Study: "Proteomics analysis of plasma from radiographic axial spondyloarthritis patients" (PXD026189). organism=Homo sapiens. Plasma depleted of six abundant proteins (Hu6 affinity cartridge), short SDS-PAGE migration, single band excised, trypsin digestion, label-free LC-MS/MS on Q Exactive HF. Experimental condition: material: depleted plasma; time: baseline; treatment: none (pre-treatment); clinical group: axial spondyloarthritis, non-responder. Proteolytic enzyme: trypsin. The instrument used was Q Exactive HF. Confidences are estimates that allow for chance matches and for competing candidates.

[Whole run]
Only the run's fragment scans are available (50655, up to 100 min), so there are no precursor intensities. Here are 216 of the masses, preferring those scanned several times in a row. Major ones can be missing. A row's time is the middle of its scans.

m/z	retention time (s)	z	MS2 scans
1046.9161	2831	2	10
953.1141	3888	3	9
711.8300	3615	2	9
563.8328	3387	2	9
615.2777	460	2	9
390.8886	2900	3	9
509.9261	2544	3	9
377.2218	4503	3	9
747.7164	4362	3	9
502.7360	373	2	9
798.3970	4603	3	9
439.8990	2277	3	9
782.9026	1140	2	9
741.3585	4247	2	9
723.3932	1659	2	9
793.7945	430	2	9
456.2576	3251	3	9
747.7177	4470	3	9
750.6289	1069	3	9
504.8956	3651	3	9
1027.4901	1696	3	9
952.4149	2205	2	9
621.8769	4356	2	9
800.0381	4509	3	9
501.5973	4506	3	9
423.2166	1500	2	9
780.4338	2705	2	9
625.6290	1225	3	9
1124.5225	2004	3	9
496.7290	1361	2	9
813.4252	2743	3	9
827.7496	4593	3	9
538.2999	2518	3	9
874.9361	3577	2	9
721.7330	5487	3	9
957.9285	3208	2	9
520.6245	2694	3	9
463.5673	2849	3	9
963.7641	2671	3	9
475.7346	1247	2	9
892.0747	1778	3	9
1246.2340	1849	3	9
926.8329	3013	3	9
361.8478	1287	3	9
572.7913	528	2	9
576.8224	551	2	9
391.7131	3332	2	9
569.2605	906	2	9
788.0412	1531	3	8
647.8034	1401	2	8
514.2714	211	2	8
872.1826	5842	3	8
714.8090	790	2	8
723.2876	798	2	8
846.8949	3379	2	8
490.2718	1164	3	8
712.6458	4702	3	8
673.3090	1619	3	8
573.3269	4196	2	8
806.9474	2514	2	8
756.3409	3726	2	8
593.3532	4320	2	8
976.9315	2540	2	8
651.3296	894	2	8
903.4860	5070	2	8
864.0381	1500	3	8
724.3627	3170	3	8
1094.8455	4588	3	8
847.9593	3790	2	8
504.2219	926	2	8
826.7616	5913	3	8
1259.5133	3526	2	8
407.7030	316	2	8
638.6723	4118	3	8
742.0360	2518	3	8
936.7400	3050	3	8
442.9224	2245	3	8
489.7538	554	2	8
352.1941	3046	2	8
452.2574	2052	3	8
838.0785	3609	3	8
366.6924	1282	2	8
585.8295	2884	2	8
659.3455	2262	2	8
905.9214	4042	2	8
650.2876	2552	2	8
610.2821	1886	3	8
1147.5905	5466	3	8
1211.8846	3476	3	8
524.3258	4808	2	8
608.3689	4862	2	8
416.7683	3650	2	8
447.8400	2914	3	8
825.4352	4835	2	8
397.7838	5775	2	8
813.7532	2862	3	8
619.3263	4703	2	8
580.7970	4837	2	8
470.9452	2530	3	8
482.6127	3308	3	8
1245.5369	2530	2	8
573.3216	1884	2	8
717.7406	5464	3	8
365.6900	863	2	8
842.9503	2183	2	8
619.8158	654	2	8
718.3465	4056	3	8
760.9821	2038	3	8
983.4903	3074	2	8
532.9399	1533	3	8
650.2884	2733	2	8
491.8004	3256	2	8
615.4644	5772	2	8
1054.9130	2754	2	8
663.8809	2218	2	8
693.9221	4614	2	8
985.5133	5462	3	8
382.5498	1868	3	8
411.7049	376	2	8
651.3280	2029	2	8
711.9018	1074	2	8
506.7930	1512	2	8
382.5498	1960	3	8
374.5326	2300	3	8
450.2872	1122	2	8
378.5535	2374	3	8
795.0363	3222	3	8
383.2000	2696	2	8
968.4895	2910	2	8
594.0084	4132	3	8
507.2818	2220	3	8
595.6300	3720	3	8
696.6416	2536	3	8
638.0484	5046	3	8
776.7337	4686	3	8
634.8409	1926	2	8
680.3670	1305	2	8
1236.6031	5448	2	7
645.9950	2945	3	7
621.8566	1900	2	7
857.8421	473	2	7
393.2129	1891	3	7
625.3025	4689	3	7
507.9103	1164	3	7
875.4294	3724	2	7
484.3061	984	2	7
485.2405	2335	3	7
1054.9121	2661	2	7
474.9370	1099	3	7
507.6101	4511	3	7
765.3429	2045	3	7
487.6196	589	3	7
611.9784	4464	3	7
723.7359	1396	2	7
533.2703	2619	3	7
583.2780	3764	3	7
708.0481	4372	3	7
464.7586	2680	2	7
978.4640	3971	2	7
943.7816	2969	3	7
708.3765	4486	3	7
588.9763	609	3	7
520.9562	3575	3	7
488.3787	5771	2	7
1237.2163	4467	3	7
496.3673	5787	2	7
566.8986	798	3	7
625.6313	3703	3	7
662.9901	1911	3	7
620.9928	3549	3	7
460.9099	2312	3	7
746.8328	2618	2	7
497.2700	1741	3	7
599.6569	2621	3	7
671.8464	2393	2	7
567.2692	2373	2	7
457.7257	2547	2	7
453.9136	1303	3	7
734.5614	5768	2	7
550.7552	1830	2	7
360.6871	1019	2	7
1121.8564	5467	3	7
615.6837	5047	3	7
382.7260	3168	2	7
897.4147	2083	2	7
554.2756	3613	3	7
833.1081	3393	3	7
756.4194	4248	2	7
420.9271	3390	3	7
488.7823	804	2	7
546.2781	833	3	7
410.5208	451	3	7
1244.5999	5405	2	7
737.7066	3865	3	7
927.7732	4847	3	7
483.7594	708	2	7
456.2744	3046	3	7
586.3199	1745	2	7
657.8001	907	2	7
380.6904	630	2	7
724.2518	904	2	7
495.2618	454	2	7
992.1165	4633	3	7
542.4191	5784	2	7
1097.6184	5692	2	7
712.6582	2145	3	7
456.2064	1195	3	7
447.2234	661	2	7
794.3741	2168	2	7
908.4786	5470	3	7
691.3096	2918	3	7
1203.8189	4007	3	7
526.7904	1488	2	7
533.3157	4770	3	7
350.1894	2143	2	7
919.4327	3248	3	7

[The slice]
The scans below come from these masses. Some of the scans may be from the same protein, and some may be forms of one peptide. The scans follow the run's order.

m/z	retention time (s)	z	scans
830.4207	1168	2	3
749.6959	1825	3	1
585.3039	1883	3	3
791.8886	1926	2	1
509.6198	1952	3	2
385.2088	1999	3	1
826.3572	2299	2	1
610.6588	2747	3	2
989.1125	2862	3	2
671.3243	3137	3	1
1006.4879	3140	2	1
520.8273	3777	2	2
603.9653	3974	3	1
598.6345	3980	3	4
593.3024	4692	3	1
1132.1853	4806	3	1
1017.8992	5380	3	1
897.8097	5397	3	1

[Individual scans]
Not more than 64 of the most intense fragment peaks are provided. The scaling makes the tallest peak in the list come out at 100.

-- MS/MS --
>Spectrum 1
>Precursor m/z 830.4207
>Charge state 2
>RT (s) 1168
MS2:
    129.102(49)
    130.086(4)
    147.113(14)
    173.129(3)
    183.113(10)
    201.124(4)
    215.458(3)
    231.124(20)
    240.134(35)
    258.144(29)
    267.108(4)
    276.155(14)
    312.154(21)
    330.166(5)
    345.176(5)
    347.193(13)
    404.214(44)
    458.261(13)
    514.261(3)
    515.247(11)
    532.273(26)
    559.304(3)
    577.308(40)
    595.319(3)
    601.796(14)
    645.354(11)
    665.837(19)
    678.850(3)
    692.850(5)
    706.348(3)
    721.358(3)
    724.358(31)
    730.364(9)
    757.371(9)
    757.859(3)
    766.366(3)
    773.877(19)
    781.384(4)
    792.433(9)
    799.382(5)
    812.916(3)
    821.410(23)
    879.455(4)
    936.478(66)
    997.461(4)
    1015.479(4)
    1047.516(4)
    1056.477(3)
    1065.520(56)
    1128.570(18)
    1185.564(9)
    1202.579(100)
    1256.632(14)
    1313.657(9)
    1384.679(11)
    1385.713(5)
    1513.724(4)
Peak labels: y1 +K = 147.113; y2 +E = 276.155; y3 +A = 347.193; y4 +G = 404.214; y5 +Q = 532.273; y6 +I = 645.354; y7 +F = 792.433; y8 +S = 879.455; y9 +G = 936.478; y10 +E = 1065.520; y11 +H = 1202.579; y11++ = 601.796; y12++ +K = 665.837; y13++ +E = 730.364; y14++ +S = 773.877; b2 +LS = 201.124; b3 +E = 330.166; b4 +K = 458.261; b5 +H = 595.319; b6 +E = 724.358; b7 +G = 781.384; b9 +SF = 1015.479; b10 +I = 1128.570; b11 +Q = 1256.632; b12 +G = 1313.657; b13 +A = 1384.679; b13++ = 692.850; b14 +E = 1513.724; b14++ = 757.371; y1-H2O = 129.102; y1-NH3 = 130.086; y2-H2O = 258.144; y5-H2O = 514.261; y5-NH3 = 515.247; y10-H2O = 1047.516; y11-NH3 = 1185.564; y13-H2O++ = 721.358; b2-H2O = 183.113; b3-H2O = 312.154; b5-H2O = 577.308; b6-H2O = 706.348; b9-H2O = 997.461; a2 = 173.129; prec-H2O++ = 821.410; HE internal = 267.108; SEK internal = 345.176
Ranked matches: {"LSEKHEGSFIQGAEK": "99%"}
Source protein: Complement component C6 (C6, P13671)

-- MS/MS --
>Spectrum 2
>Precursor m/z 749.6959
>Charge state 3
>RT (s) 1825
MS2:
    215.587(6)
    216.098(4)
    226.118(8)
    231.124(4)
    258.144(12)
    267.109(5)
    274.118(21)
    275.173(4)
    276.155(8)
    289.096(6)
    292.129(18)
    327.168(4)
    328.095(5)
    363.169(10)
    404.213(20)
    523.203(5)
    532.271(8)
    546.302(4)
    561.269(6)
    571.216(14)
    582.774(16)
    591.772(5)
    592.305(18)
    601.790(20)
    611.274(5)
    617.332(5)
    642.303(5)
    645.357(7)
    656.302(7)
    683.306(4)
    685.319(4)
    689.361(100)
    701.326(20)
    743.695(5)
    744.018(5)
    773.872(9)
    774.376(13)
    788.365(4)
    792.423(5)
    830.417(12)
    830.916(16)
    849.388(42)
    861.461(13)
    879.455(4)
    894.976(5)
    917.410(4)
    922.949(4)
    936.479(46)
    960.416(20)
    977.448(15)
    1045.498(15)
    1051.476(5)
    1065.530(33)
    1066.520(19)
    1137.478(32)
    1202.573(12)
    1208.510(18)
Relative to scan 1, this peptide measures about 587.24 Da heavier. The peaks in common include scan 1's y6, y7, y8, y9, y10, y11, y11++ and y14++. Moved by the same mass: that scan's b2 to 788.365 (b7 here), b3 to 917.410 (b8 here), b4 to 1045.498 (b9 here).
Peak labels: y2 +EK = 276.155; y4 +GA = 404.213; y5 +Q = 532.271; y6 +I = 645.357; y7 +F = 792.423; y8 +S = 879.455; y9 +G = 936.479; y10 +E = 1065.530; y11 +H = 1202.573; y11++ = 601.790; y14++ +SEK = 773.872; y15++ +L = 830.417; b6 = 701.326; b7 +S = 788.365; b8 +E = 917.410; b9 +K = 1045.498; b10++ +H = 591.772; b11++ +E = 656.302; y2-H2O = 258.144; b5-NH3 = 571.216; b6-H2O = 683.306; b10-H2O++ = 582.774; b15-H2O++ = 849.388; b18-H2O++ = 977.448; prec-H2O+++ = 743.695; prec-NH3+++ = 744.018; N[Ammonia-loss]K internal = 226.118; HE internal = 267.109; GSF-H2O internal = 274.118; GSF internal = 292.129; TN[Ammonia-loss]K internal = 327.168; y14++ isotope = 774.376; y15++ isotope = 830.916
Ranked matches: {"C[Carbamidomethyl]TTN[Ammonia-loss]KLSEKHEGSFIQGAEK": "60%", "something unlisted": "40%"}
Source protein: Complement component C6 (C6, P13671), if the peptide is right

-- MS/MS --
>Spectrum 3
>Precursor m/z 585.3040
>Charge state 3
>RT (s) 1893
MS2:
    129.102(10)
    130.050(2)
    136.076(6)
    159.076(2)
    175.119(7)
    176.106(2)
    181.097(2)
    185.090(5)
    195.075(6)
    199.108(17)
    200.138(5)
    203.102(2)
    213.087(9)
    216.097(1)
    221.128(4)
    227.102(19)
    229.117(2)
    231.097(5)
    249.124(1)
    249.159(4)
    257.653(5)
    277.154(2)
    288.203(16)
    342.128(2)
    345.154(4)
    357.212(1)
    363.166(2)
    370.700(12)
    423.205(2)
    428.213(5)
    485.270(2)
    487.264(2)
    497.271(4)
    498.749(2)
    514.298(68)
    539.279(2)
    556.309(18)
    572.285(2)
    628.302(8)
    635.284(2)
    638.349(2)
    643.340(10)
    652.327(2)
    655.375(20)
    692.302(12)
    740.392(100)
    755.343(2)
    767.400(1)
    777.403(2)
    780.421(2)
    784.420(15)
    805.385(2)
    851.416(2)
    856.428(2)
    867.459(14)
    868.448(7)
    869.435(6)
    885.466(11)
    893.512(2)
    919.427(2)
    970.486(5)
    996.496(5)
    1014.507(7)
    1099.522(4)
Peak labels: y1 +R = 175.119; y2 +L = 288.203; y4 +PE = 514.298; y4++ = 257.653; y5 +E = 643.340; y6 +P = 740.392; y6++ = 370.700; y7 +E = 869.435; y8 +T = 970.486; y9 +E = 1099.522; b3 +KVE = 357.212; b4 +Q = 485.270; b5 +A = 556.309; b6 +V = 655.375; b7 +E = 784.420; b8 +T = 885.466; b9 +E = 1014.507; y4-NH3 = 497.271; y7-H2O = 851.416; b5-NH3 = 539.279; b6-NH3 = 638.349; b7-NH3 = 767.400; b8-H2O = 867.459; b8-NH3 = 868.448; b9-H2O = 996.496; b9-H2O++ = 498.749; EP-CO internal = 199.108; ET-CO internal = 203.102; ET-H2O internal = 213.087; EP internal = 227.102; VE internal = 229.117; ET internal = 231.097; VEQA internal = 428.213
Ranked matches: {"KVEQAVETEPEPELR": "99%"}
Source protein: Apolipoprotein E (APOE, P02649)

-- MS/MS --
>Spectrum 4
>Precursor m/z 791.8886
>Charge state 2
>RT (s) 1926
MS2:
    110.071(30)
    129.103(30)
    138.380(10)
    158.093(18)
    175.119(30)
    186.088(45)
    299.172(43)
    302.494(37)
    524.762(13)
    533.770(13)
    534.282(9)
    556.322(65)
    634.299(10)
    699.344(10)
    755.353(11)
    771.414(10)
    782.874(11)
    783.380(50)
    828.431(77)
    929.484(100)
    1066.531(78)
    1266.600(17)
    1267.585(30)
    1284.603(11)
Peak labels: y1 +R = 175.119; y5 = 556.322; y7 +NT = 771.414; y8 +G = 828.431; y9 +T = 929.484; y10 +H = 1066.531; y10++ = 533.770; y11 +W[Dioxidation] = 1284.603; y12++ +L = 699.344; b2 +NA = 186.088; b3 +L = 299.172; b6 +W[Dioxidation]HT = 755.353; y10-H2O++ = 524.762; y11-H2O = 1266.600; y11-NH3 = 1267.585; y11-NH3++ = 634.299; a2 = 158.093; prec-H2O++ = 782.874; prec-NH3++ = 783.380; Imm-H = 110.071
Ranked matches: {"NALW[Dioxidation]HTGNTPGQVR": "90%"}
Source protein: Thrombospondin-1 (THBS1, P07996) (or a close relative)

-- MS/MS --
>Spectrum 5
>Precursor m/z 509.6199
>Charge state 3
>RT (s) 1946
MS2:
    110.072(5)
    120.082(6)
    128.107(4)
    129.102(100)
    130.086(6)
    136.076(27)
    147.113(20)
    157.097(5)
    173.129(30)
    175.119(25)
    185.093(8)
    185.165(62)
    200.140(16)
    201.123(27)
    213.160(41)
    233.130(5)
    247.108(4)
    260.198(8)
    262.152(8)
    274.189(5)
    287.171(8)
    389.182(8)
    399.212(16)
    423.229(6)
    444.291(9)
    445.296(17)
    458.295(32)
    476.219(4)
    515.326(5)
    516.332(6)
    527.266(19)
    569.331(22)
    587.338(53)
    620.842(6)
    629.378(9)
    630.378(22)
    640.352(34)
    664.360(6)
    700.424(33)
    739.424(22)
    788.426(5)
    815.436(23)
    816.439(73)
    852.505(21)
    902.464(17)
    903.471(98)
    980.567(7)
Peak labels: y1 +R = 175.119; y2 +S = 262.152; y3 +H = 399.212; y4 +Q = 527.266; y5 +L = 640.352; y6 +V = 739.424; y7 +L = 852.505; y8 +Q = 980.567; y10++ +PY = 620.842; y11++ +S = 664.360; b2 +AK = 200.140; b3 +S = 287.171; b7 = 788.426; PYQ internal = 389.182; Imm-H = 110.072; Imm-Y = 136.076
Ranked matches: {"AKSPYQLVLQHSR": "99%"}
Source protein: Transforming growth factor-beta-induced protein ig-h3 (TGFBI, Q15582)

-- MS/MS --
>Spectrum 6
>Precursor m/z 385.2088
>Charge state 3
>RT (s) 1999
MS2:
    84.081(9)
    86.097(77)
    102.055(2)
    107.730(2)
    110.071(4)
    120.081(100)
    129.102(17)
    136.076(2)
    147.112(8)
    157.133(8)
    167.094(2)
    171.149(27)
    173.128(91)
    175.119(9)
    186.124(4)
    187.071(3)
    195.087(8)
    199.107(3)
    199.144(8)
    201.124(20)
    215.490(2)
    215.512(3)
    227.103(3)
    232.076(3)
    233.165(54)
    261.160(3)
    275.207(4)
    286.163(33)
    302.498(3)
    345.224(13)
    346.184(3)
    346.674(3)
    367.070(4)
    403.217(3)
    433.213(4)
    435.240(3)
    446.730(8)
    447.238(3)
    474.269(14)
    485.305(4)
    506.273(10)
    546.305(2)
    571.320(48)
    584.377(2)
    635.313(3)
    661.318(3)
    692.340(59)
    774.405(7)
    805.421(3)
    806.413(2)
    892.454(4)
Peak labels: y1 +K = 147.112; y2 +K = 275.207; y3 +C[Carbamidomethyl] = 435.240; y4 +A = 506.273; y5 +E = 635.313; y6 +G = 692.340; y6++ = 346.674; y7 +L = 805.421; y7++ = 403.217; y8 +S = 892.454; y8++ = 446.730; b2 +FI = 261.160; y1-H2O = 129.102; a2 = 233.165; IS-CO internal = 173.128; GE internal = 187.071; IS internal = 201.124; AC[Carbamidomethyl] internal = 232.076; Imm-K-NH3 = 84.081; Imm-L/I = 86.097; Imm-E = 102.055; Imm-F = 120.081
Ranked matches: {"FISLGEAC[Carbamidomethyl]KK via the M+1 peak": "90%", "TVTTASMITTK": "5%"}
The fragments do not clearly separate these candidates.
Source protein: Complement C3 (C3, P01024)

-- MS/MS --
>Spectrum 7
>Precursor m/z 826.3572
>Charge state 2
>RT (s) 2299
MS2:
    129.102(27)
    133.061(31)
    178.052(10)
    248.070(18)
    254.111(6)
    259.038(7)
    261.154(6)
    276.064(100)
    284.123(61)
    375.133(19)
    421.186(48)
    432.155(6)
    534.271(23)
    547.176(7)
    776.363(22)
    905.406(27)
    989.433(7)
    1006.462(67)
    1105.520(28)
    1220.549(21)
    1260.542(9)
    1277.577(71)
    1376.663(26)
Peak labels: y2 +NK = 261.154; y3 +C[Carbamidomethyl] = 421.186; y4 +I = 534.271; y6 +NQ = 776.363; y7 +E = 905.406; y8 +T = 1006.462; y9 +V = 1105.520; y10 +D = 1220.549; y11 +G = 1277.577; y12 +V = 1376.663; b2 +DC[Carbamidomethyl] = 276.064; b3 +V = 375.133; b4 +G = 432.155; b5 +D = 547.176; y1-H2O = 129.102; y8-NH3 = 989.433; y11-NH3 = 1260.542; a2 = 248.070
Ranked matches: {"DC[Carbamidomethyl]VGDVTENQIC[Carbamidomethyl]NK": "99%"}
Source protein: Thrombospondin-1 (THBS1, P07996)

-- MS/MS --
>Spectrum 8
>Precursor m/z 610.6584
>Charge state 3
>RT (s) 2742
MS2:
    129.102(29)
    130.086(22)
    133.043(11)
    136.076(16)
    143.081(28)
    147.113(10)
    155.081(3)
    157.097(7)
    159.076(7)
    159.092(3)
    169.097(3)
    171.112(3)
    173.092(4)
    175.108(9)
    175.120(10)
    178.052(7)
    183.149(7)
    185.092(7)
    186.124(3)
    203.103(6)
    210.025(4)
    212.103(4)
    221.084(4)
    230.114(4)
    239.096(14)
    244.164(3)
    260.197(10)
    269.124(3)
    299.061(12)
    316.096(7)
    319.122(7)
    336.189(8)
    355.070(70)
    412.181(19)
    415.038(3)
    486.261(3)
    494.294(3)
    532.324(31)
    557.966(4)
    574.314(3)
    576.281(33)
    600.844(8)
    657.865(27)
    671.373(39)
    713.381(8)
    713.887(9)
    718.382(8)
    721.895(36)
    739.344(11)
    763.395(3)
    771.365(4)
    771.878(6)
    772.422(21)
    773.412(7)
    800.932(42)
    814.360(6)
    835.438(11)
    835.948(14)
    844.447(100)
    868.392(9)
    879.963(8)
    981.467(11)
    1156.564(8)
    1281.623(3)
Peak labels: y1 +R = 175.120; y4 +PFI = 532.324; y6 +GE = 718.382; y8++ +LR = 494.294; y10++ +NV = 600.844; y11++ +N = 657.865; y12++ +Q = 721.895; y13++ +T = 772.422; y14++ +G = 800.932; y15++ +S = 844.447; y16++ +A = 879.963; b2 +AA = 143.081; b3 +S = 230.114; b15++ = 771.878; y12-NH3++ = 713.381; y15-H2O++ = 835.438; y15-NH3++ = 835.948; b3-H2O = 212.103; b4-H2O = 269.124; b13-NH3 = 1281.623; AS internal = 159.076; y12-NH3++ isotope = 713.887
Ranked matches: {"AASGTQNNVLRGEPFIR": "99%"}
Source protein: Complement component C7 (C7, P10643)
Probable second peptide in the scan: TTC[Carbamidomethyl]WDGKLEYPTC[Carbamidomethyl]AK, charge 3, m/z 610.61; its peaks: y1 = 147.113; b2 = 203.103; y5 = 576.281; y6 = 739.344; y7 = 868.392; y8 = 981.467

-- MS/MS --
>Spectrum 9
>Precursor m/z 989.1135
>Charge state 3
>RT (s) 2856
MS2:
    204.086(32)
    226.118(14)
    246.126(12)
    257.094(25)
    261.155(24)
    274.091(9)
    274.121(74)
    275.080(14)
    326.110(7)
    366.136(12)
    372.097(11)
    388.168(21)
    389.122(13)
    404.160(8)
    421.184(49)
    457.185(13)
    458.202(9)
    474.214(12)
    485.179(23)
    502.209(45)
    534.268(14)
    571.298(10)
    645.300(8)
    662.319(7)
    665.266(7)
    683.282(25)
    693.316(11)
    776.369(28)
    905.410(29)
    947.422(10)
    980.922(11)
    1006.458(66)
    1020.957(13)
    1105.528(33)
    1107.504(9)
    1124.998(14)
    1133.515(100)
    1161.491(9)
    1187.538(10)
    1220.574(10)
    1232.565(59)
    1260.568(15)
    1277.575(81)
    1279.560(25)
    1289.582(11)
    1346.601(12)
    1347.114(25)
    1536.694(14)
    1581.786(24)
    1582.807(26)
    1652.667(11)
Against scan 7, the neutral mass is about 1313.62 Da heavier. Shared peaks include that scan's y2, y3, y4, y6, y7, y8, y9 and y11.
Peak labels: y2 +NK = 261.155; y3 +C[Carbamidomethyl] = 421.184; y4 +I = 534.268; y6 +NQ = 776.369; y7 +E = 905.410; y8 +T = 1006.458; y9 +V = 1105.528; y11 +GD = 1277.575; y17++ = 947.422; y18++ +F = 1020.957; y20++ +PQ = 1133.515; y22++ +PT = 1232.565; y23++ +N = 1289.582; y24++ +N = 1346.601; b2 +LC[Carbamidomethyl] = 274.121; b3 +N = 388.168; b4 +N = 502.209; y3-NH3 = 404.160; y5-NH3 = 645.300; y20-NH3++ = 1124.998; b4-NH3 = 485.179; b6-NH3 = 683.282; a2 = 246.126; a4 = 474.214; PQ internal = 226.118; C[Carbamidomethyl]N internal = 275.080; C[Carbamidomethyl]NN internal = 389.122; y24++ isotope = 1347.114
Ranked matches: {"LC[Carbamidomethyl]NNPTPQFGGKDC[Carbamidomethyl]VGDVTENQIC[Carbamidomethyl]NK": "99%"}
Source protein: Thrombospondin-1 (THBS1, P07996)

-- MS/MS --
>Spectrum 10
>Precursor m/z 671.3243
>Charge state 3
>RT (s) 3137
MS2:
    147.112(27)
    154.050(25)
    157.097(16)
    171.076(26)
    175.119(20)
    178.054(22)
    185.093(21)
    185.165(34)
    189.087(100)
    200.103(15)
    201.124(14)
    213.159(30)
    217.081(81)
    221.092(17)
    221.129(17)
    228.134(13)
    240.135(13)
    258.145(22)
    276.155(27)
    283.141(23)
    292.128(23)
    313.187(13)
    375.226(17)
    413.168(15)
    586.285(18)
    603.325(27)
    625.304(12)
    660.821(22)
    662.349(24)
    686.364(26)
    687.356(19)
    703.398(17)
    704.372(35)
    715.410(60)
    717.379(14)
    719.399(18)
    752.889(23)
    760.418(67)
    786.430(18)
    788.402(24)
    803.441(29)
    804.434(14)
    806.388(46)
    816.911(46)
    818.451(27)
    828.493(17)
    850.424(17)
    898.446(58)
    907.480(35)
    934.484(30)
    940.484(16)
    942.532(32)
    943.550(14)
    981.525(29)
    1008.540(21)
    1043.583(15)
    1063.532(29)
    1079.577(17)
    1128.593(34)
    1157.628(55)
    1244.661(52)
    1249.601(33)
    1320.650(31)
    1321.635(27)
Peak labels: y1 +K = 147.112; y2 +E = 276.155; y8 = 806.388; y9 +K = 934.484; y10 +E = 1063.532; y11 +W = 1249.601; y11++ = 625.304; y12 +A = 1320.650; y12++ = 660.821; y13++ +L = 717.379; y14++ +A = 752.889; y15++ +A = 788.402; y16++ +G = 816.911; y17++ +Y = 898.446; b2 +SE = 217.081; y2-H2O = 258.145; a2 = 189.087; GAA internal = 200.103; YGA internal = 292.128; GAAL internal = 313.187
Ranked matches: {"SEYGAALAWEKGSSGLEEK": "99%"}
Source protein: Complement component C6 (C6, P13671)

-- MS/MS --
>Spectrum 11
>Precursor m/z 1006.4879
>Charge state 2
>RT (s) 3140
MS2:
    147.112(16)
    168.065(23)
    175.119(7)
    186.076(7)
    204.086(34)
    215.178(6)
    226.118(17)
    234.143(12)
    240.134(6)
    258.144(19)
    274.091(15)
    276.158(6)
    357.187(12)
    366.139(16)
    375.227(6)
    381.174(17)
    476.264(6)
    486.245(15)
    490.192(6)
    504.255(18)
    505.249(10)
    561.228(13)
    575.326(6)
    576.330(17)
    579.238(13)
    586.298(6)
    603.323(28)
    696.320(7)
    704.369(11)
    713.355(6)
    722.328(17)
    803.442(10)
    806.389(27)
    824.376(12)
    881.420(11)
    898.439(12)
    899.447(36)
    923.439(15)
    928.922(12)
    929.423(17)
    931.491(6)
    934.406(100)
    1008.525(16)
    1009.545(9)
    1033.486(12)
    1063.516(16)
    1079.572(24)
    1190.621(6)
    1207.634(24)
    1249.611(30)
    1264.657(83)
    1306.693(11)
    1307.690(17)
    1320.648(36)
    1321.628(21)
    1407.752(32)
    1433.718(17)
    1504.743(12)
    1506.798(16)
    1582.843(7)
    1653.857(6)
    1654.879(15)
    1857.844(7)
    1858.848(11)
Same neutral mass as scan 10, in a different charge state and at about the same time. Recurring here: scan 10's y1, y2, y8, y10, y11, y12 and y17++.
Peak labels: y1 +K = 147.112; y2 +E = 276.158; y8 = 806.389; y10 +EK = 1063.516; y11 +W = 1249.611; y12 +A = 1320.648; y13 +L = 1433.718; y14 +A = 1504.743; y17++ +YGA = 898.439; b6 = 579.238; y2-H2O = 258.144; b5-H2O = 490.192; b6-H2O = 561.228
Ranked matches: {"SEYGAALAWEKGSSGLEEK": "99%"}
Source protein: Complement component C6 (C6, P13671)

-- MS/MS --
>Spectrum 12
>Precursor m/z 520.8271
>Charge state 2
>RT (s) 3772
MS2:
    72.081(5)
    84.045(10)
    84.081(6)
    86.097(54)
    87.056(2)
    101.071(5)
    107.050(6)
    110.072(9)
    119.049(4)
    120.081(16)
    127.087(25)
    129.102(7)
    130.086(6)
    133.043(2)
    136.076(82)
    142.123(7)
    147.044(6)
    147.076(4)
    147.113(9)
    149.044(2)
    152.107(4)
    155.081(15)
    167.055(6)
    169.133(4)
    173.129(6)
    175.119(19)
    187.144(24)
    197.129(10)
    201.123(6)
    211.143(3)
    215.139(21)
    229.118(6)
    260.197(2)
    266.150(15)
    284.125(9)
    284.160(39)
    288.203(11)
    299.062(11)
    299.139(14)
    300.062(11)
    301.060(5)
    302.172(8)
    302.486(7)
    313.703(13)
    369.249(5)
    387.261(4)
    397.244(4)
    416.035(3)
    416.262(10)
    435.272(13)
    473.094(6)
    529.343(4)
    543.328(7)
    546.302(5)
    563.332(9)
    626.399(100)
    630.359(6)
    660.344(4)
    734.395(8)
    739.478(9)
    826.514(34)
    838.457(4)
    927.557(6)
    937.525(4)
Peak labels: y1 +R = 175.119; y2 +L = 288.203; y4 +GA = 416.262; y5 +L = 529.343; y6 +P = 626.399; y6++ = 313.703; y7 +L = 739.478; y8 +S = 826.514; y9 +T = 927.557; b2 +LT = 215.139; b3 +S = 302.172; b2-H2O = 197.129; b3-H2O = 284.160; b4-H2O = 397.244; a2 = 187.144; SL-CO internal = 173.129; SL internal = 201.123; LP internal = 211.143; Imm-L/I = 86.097
Ranked matches: {"LTSLPLGALR": "99%"}
Source protein: Platelet glycoprotein Ib alpha chain (GP1BA, P07359)

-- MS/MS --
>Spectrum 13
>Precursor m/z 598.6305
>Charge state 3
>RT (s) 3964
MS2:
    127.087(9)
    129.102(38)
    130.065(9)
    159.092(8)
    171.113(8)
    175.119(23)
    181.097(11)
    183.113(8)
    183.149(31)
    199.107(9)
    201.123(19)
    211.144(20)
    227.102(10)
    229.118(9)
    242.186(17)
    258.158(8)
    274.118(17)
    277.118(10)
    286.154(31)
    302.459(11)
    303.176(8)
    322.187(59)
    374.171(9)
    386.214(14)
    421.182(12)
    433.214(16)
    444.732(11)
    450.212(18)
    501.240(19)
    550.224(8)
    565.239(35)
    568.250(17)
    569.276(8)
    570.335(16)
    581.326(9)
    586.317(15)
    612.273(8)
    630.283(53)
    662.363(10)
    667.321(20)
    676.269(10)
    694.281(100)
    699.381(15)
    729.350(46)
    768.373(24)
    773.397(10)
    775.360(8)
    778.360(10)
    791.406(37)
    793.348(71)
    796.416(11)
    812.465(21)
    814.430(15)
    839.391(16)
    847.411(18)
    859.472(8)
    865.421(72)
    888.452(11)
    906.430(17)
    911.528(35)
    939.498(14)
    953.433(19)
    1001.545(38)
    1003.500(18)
Peak labels: y1 +R = 175.119; y2 +Q = 303.176; y3 +M[Oxidation] = 450.212; y4 +D = 565.239; y5 +E = 694.281; y6 +V = 793.348; y7 +L = 906.430; b2 +LK = 242.186; b5 +SWF = 662.363; b6 +E = 791.406; b7 +P = 888.452; b7++ = 444.732; b8 +L = 1001.545; y3-CH4SO = 386.214; y4-CH4SO = 501.240; y4-H2O++ = 274.118; y5-CH4SO = 630.283; y5-H2O = 676.269; y6-CH4SO = 729.350; b6-H2O = 773.397; FEP internal = 374.171; SWFE internal = 550.224; Imm-W = 159.092
Ranked matches: {"LKSWFEPLVEDM[Oxidation]QR": "90%"}
Source protein: Apolipoprotein E (APOE, P02649)

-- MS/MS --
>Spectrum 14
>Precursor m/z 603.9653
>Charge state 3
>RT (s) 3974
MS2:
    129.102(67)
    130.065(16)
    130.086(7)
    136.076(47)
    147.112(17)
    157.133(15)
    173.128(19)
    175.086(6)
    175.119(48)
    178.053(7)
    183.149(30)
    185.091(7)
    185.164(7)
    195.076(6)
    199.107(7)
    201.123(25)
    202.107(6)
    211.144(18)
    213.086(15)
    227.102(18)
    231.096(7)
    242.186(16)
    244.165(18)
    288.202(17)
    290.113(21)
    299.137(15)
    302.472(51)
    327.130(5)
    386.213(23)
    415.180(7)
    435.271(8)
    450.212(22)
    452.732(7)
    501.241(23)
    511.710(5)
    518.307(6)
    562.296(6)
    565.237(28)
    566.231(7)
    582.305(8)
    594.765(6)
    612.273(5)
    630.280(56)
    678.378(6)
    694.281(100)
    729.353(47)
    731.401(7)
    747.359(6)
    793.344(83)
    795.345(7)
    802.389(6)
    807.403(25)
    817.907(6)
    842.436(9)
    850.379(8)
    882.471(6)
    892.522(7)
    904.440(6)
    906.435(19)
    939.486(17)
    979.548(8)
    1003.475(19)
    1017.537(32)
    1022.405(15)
Against scan 13, the neutral mass is about 16.00 Da heavier. Shared peaks include that scan's b2, y1, y3, y4, y5, y6 and y7. Shifted by that mass, divided by the ion's charge: that scan's b6 to 807.403, b7 to 904.440, b7++ to 452.732, b8 to 1017.537.
Peak labels: y1 +R = 175.119; y3 +M[Oxidation]Q = 450.212; y4 +D = 565.237; y5 +E = 694.281; y6 +V = 793.344; y7 +L = 906.435; y8 +P = 1003.475; b2 +LK = 242.186; b6 = 807.403; b7 +P = 904.440; b7++ = 452.732; b8 +L = 1017.537; y3-CH4SO = 386.213; y4-CH4SO = 501.241; y5-CH4SO = 630.280; y6-CH4SO = 729.353; y7-CH4SO = 842.436; y8-CH4SO = 939.486
Ranked matches: {"LKSW[Oxidation]FEPLVEDM[Oxidation]QR": "70%", "something unlisted": "30%"}
Source protein: Apolipoprotein E (APOE, P02649), if the peptide is right

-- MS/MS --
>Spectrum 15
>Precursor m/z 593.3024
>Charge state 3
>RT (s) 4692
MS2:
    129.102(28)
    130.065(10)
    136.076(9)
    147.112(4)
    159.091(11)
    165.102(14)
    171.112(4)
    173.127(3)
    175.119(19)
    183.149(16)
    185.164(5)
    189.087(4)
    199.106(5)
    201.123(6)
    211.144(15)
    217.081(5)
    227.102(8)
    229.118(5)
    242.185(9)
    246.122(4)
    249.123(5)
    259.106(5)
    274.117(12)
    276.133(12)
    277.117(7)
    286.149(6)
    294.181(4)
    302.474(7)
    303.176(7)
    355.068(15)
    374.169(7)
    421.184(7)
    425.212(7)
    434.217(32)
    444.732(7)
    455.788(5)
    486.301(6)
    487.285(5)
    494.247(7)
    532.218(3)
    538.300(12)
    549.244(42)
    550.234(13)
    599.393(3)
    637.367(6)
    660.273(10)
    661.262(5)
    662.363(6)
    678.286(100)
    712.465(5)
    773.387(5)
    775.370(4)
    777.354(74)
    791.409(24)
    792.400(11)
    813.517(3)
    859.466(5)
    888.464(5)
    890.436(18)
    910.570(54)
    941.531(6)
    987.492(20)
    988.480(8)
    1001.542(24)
Compared with scan 13, the neutral mass is about 15.98 Da lighter. Shared peaks include that scan's b2, b5, b6, b7, b7++, b8, y1 and y2. Moved by the same mass: that scan's y3 to 434.217, y4 to 549.244, y5 to 678.286, y6 to 777.354, y7 to 890.436.
Peak labels: y1 +R = 175.119; y2 +Q = 303.176; y3 +M = 434.217; y4 +D = 549.244; y5 +E = 678.286; y6 +V = 777.354; y7 +L = 890.436; y8 +P = 987.492; y8++ = 494.247; b2 +LK = 242.185; b5 +SWF = 662.363; b6 +E = 791.409; b7 +P = 888.464; b7++ = 444.732; b8 +L = 1001.542; y2-NH3 = 286.149; y4-NH3 = 532.218; y5-H2O = 660.273; y5-NH3 = 661.262; b6-H2O = 773.387; PL-CO internal = 183.149; EP-CO internal = 199.106; VE-CO internal = 201.123; PL internal = 211.144; EP internal = 227.102; VE internal = 229.118; SW-CO internal = 246.122; FE-CO internal = 249.123; FE-H2O internal = 259.106; SW internal = 274.117; FE internal = 277.117; FEP internal = 374.169; SWF internal = 421.184; Imm-W = 159.091
Ranked matches: {"LKSWFEPLVEDMQR": "99%"}
Source protein: Apolipoprotein E (APOE, P02649)

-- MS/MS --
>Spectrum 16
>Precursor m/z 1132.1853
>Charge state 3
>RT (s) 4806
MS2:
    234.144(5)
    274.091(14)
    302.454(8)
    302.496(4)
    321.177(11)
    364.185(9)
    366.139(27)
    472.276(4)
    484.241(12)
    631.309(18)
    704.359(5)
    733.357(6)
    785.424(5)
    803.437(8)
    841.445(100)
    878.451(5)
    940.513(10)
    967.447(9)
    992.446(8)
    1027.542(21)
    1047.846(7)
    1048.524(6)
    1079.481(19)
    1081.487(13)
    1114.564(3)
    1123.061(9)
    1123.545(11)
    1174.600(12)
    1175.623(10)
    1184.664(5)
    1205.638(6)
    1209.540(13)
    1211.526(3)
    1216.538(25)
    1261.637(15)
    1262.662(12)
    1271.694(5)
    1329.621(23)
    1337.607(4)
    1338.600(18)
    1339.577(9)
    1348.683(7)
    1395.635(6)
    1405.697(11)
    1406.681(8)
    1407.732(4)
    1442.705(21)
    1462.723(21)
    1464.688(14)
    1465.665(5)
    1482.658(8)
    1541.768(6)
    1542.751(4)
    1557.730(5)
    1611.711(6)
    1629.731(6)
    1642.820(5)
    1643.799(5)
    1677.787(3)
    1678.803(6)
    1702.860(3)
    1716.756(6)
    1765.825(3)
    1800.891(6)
Peak labels: y2 +SK = 234.144; y3 +S = 321.177; y4 +Y = 484.241; y5 +F = 631.309; y7 +PI = 841.445; y8 +V = 940.513; y9 +S = 1027.542; y10 +F = 1174.600; y11 +S = 1261.637; y12 +S = 1348.683; y13 +G = 1405.697; y14 +G = 1462.723; y16 +SQ[Deamidated] = 1678.803; y17 +S = 1765.825; b9 = 967.447; b10 +N = 1081.487; b11 +Q = 1209.540; b12 +Q[Deamidated] = 1338.600; b13 +G = 1395.635; b14 +S = 1482.658; b15 +F = 1629.731; b16 +S = 1716.756; y6-NH3++ = 364.185; b15-H2O = 1611.711
Ranked matches: {"DLTSLGHNENQQ[Deamidated]GSFSSQ[Deamidated]GGSSFSVPIFYSSK": "65%", "DLTSLGHNENQQ[Deamidated]GSFSSQGGSSFSVPIFYSSK via the M+1 peak": "20%", "something unlisted": "15%"}
The extra dalton could be deamidation or an isotope peak.
Source protein: Complement component C6 (C6, P13671)

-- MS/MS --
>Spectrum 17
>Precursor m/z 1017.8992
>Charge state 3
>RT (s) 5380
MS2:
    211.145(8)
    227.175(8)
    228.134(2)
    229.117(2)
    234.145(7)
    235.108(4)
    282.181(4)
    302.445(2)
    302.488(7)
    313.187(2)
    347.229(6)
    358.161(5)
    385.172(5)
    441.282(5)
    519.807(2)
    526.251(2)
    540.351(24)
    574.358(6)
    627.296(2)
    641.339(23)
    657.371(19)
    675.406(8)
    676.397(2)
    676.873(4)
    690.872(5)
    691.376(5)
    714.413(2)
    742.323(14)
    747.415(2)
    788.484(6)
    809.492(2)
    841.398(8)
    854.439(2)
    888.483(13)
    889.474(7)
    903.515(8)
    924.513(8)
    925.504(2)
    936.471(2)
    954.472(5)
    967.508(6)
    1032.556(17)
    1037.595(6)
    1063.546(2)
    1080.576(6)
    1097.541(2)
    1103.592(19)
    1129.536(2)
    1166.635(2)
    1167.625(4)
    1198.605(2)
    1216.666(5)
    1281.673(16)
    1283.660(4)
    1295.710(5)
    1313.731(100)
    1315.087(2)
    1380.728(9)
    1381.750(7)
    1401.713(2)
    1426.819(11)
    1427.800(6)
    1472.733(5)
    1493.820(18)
Peak labels: -
Ranked matches: unknown

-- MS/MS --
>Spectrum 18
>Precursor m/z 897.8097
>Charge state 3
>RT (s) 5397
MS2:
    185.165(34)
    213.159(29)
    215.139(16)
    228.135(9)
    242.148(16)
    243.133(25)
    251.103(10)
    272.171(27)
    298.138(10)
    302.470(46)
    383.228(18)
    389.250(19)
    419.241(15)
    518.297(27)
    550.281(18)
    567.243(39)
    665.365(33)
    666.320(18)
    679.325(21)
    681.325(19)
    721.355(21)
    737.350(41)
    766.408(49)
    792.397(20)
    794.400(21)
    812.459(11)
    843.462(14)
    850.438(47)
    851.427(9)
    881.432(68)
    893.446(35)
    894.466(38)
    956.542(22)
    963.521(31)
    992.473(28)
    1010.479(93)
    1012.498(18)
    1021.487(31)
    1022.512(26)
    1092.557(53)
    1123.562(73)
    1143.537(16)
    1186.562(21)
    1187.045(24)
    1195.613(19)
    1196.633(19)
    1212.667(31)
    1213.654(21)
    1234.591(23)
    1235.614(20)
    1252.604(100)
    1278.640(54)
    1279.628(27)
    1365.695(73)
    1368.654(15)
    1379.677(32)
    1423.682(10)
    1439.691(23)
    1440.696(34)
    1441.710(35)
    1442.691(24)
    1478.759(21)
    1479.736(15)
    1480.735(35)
Peak labels: y3 +TLR = 389.250; y4 +E = 518.297; y5 +F = 665.365; y6 +T = 766.408; y7 +D = 881.432; y8 +E = 1010.479; y9 +I = 1123.562; y10 +E = 1252.604; y11 +I = 1365.695; y12 +I = 1478.759; b2 +VI = 213.159; b8 = 843.462; b9 +I = 956.542; b11 +QQ = 1212.667; y8-H2O = 992.473; y10-H2O = 1234.591; b4-H2O = 383.228; b11-NH3 = 1195.613; a2 = 185.165; TI internal = 215.139; NI internal = 228.135; IQ internal = 242.148; IE internal = 243.133
Ranked matches: {"VISTITNNIQQIIEIEDTFETLR via the M+1 peak": "50%", "VISTITNNIQQ[Deamidated]IIEIEDTFETLR": "20%", "VISTITNNIQ[Deamidated]QIIEIEDTFETLR": "15%"}
Source protein: Transforming growth factor-beta-induced protein ig-h3 (TGFBI, Q15582)

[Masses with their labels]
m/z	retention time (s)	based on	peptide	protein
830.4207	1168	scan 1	LSEKHEGSFIQGAEK	C6
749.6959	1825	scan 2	C[Carbamidomethyl]TTN[Ammonia-loss]KLSEKHEGSFIQGAEK (uncertain)	C6, if the peptide is right
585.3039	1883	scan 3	KVEQAVETEPEPELR	APOE
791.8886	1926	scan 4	NALW[Dioxidation]HTGNTPGQVR	THBS1 (or a close relative)
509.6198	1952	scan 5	AKSPYQLVLQHSR	TGFBI
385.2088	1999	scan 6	FISLGEAC[Carbamidomethyl]KK via the M+1 peak	C3
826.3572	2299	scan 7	DC[Carbamidomethyl]VGDVTENQIC[Carbamidomethyl]NK	THBS1
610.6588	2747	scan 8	AASGTQNNVLRGEPFIR	C7
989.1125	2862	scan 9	LC[Carbamidomethyl]NNPTPQFGGKDC[Carbamidomethyl]VGDVTENQIC[Carbamidomethyl]NK	THBS1
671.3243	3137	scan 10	SEYGAALAWEKGSSGLEEK	C6
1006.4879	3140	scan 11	SEYGAALAWEKGSSGLEEK	C6
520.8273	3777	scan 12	LTSLPLGALR	GP1BA
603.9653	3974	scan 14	LKSW[Oxidation]FEPLVEDM[Oxidation]QR (uncertain)	APOE, if the peptide is right
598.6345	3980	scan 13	LKSWFEPLVEDM[Oxidation]QR	APOE
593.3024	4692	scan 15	LKSWFEPLVEDMQR	APOE
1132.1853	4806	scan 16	DLTSLGHNENQQ[Deamidated]GSFSSQ[Deamidated]GGSSFSVPIFYSSK (uncertain)	C6
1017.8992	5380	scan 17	not assigned	-
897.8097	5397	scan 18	VISTITNNIQQIIEIEDTFETLR via the M+1 peak (modification uncertain)	TGFBI

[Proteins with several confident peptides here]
- Scans 1, 10, 11 and 16: 3 peptides of Complement component C6 (C6, P13671). These scans cover residues 257-288, 425-439 and 449-467 of its 934 residues. Scan 2 may belong here too.
- Scans 3, 13 and 15: 2 peptides of Apolipoprotein E (APOE, P02649). These scans cover residues 19-33 and 279-292 of its 317 residues. Scan 14 may belong here too.
- Scans 4, 7 and 9: 3 peptides of Thrombospondin-1 (THBS1, P07996). These scans cover residues 518-543 and 1078-1091 of its 1170 residues. 1 of the peptides could also come from a close relative.
- Scans 5 and 18: 2 peptides of Transforming growth factor-beta-induced protein ig-h3 (TGFBI, Q15582). These scans cover residues 26-38 and 235-257 of its 683 residues.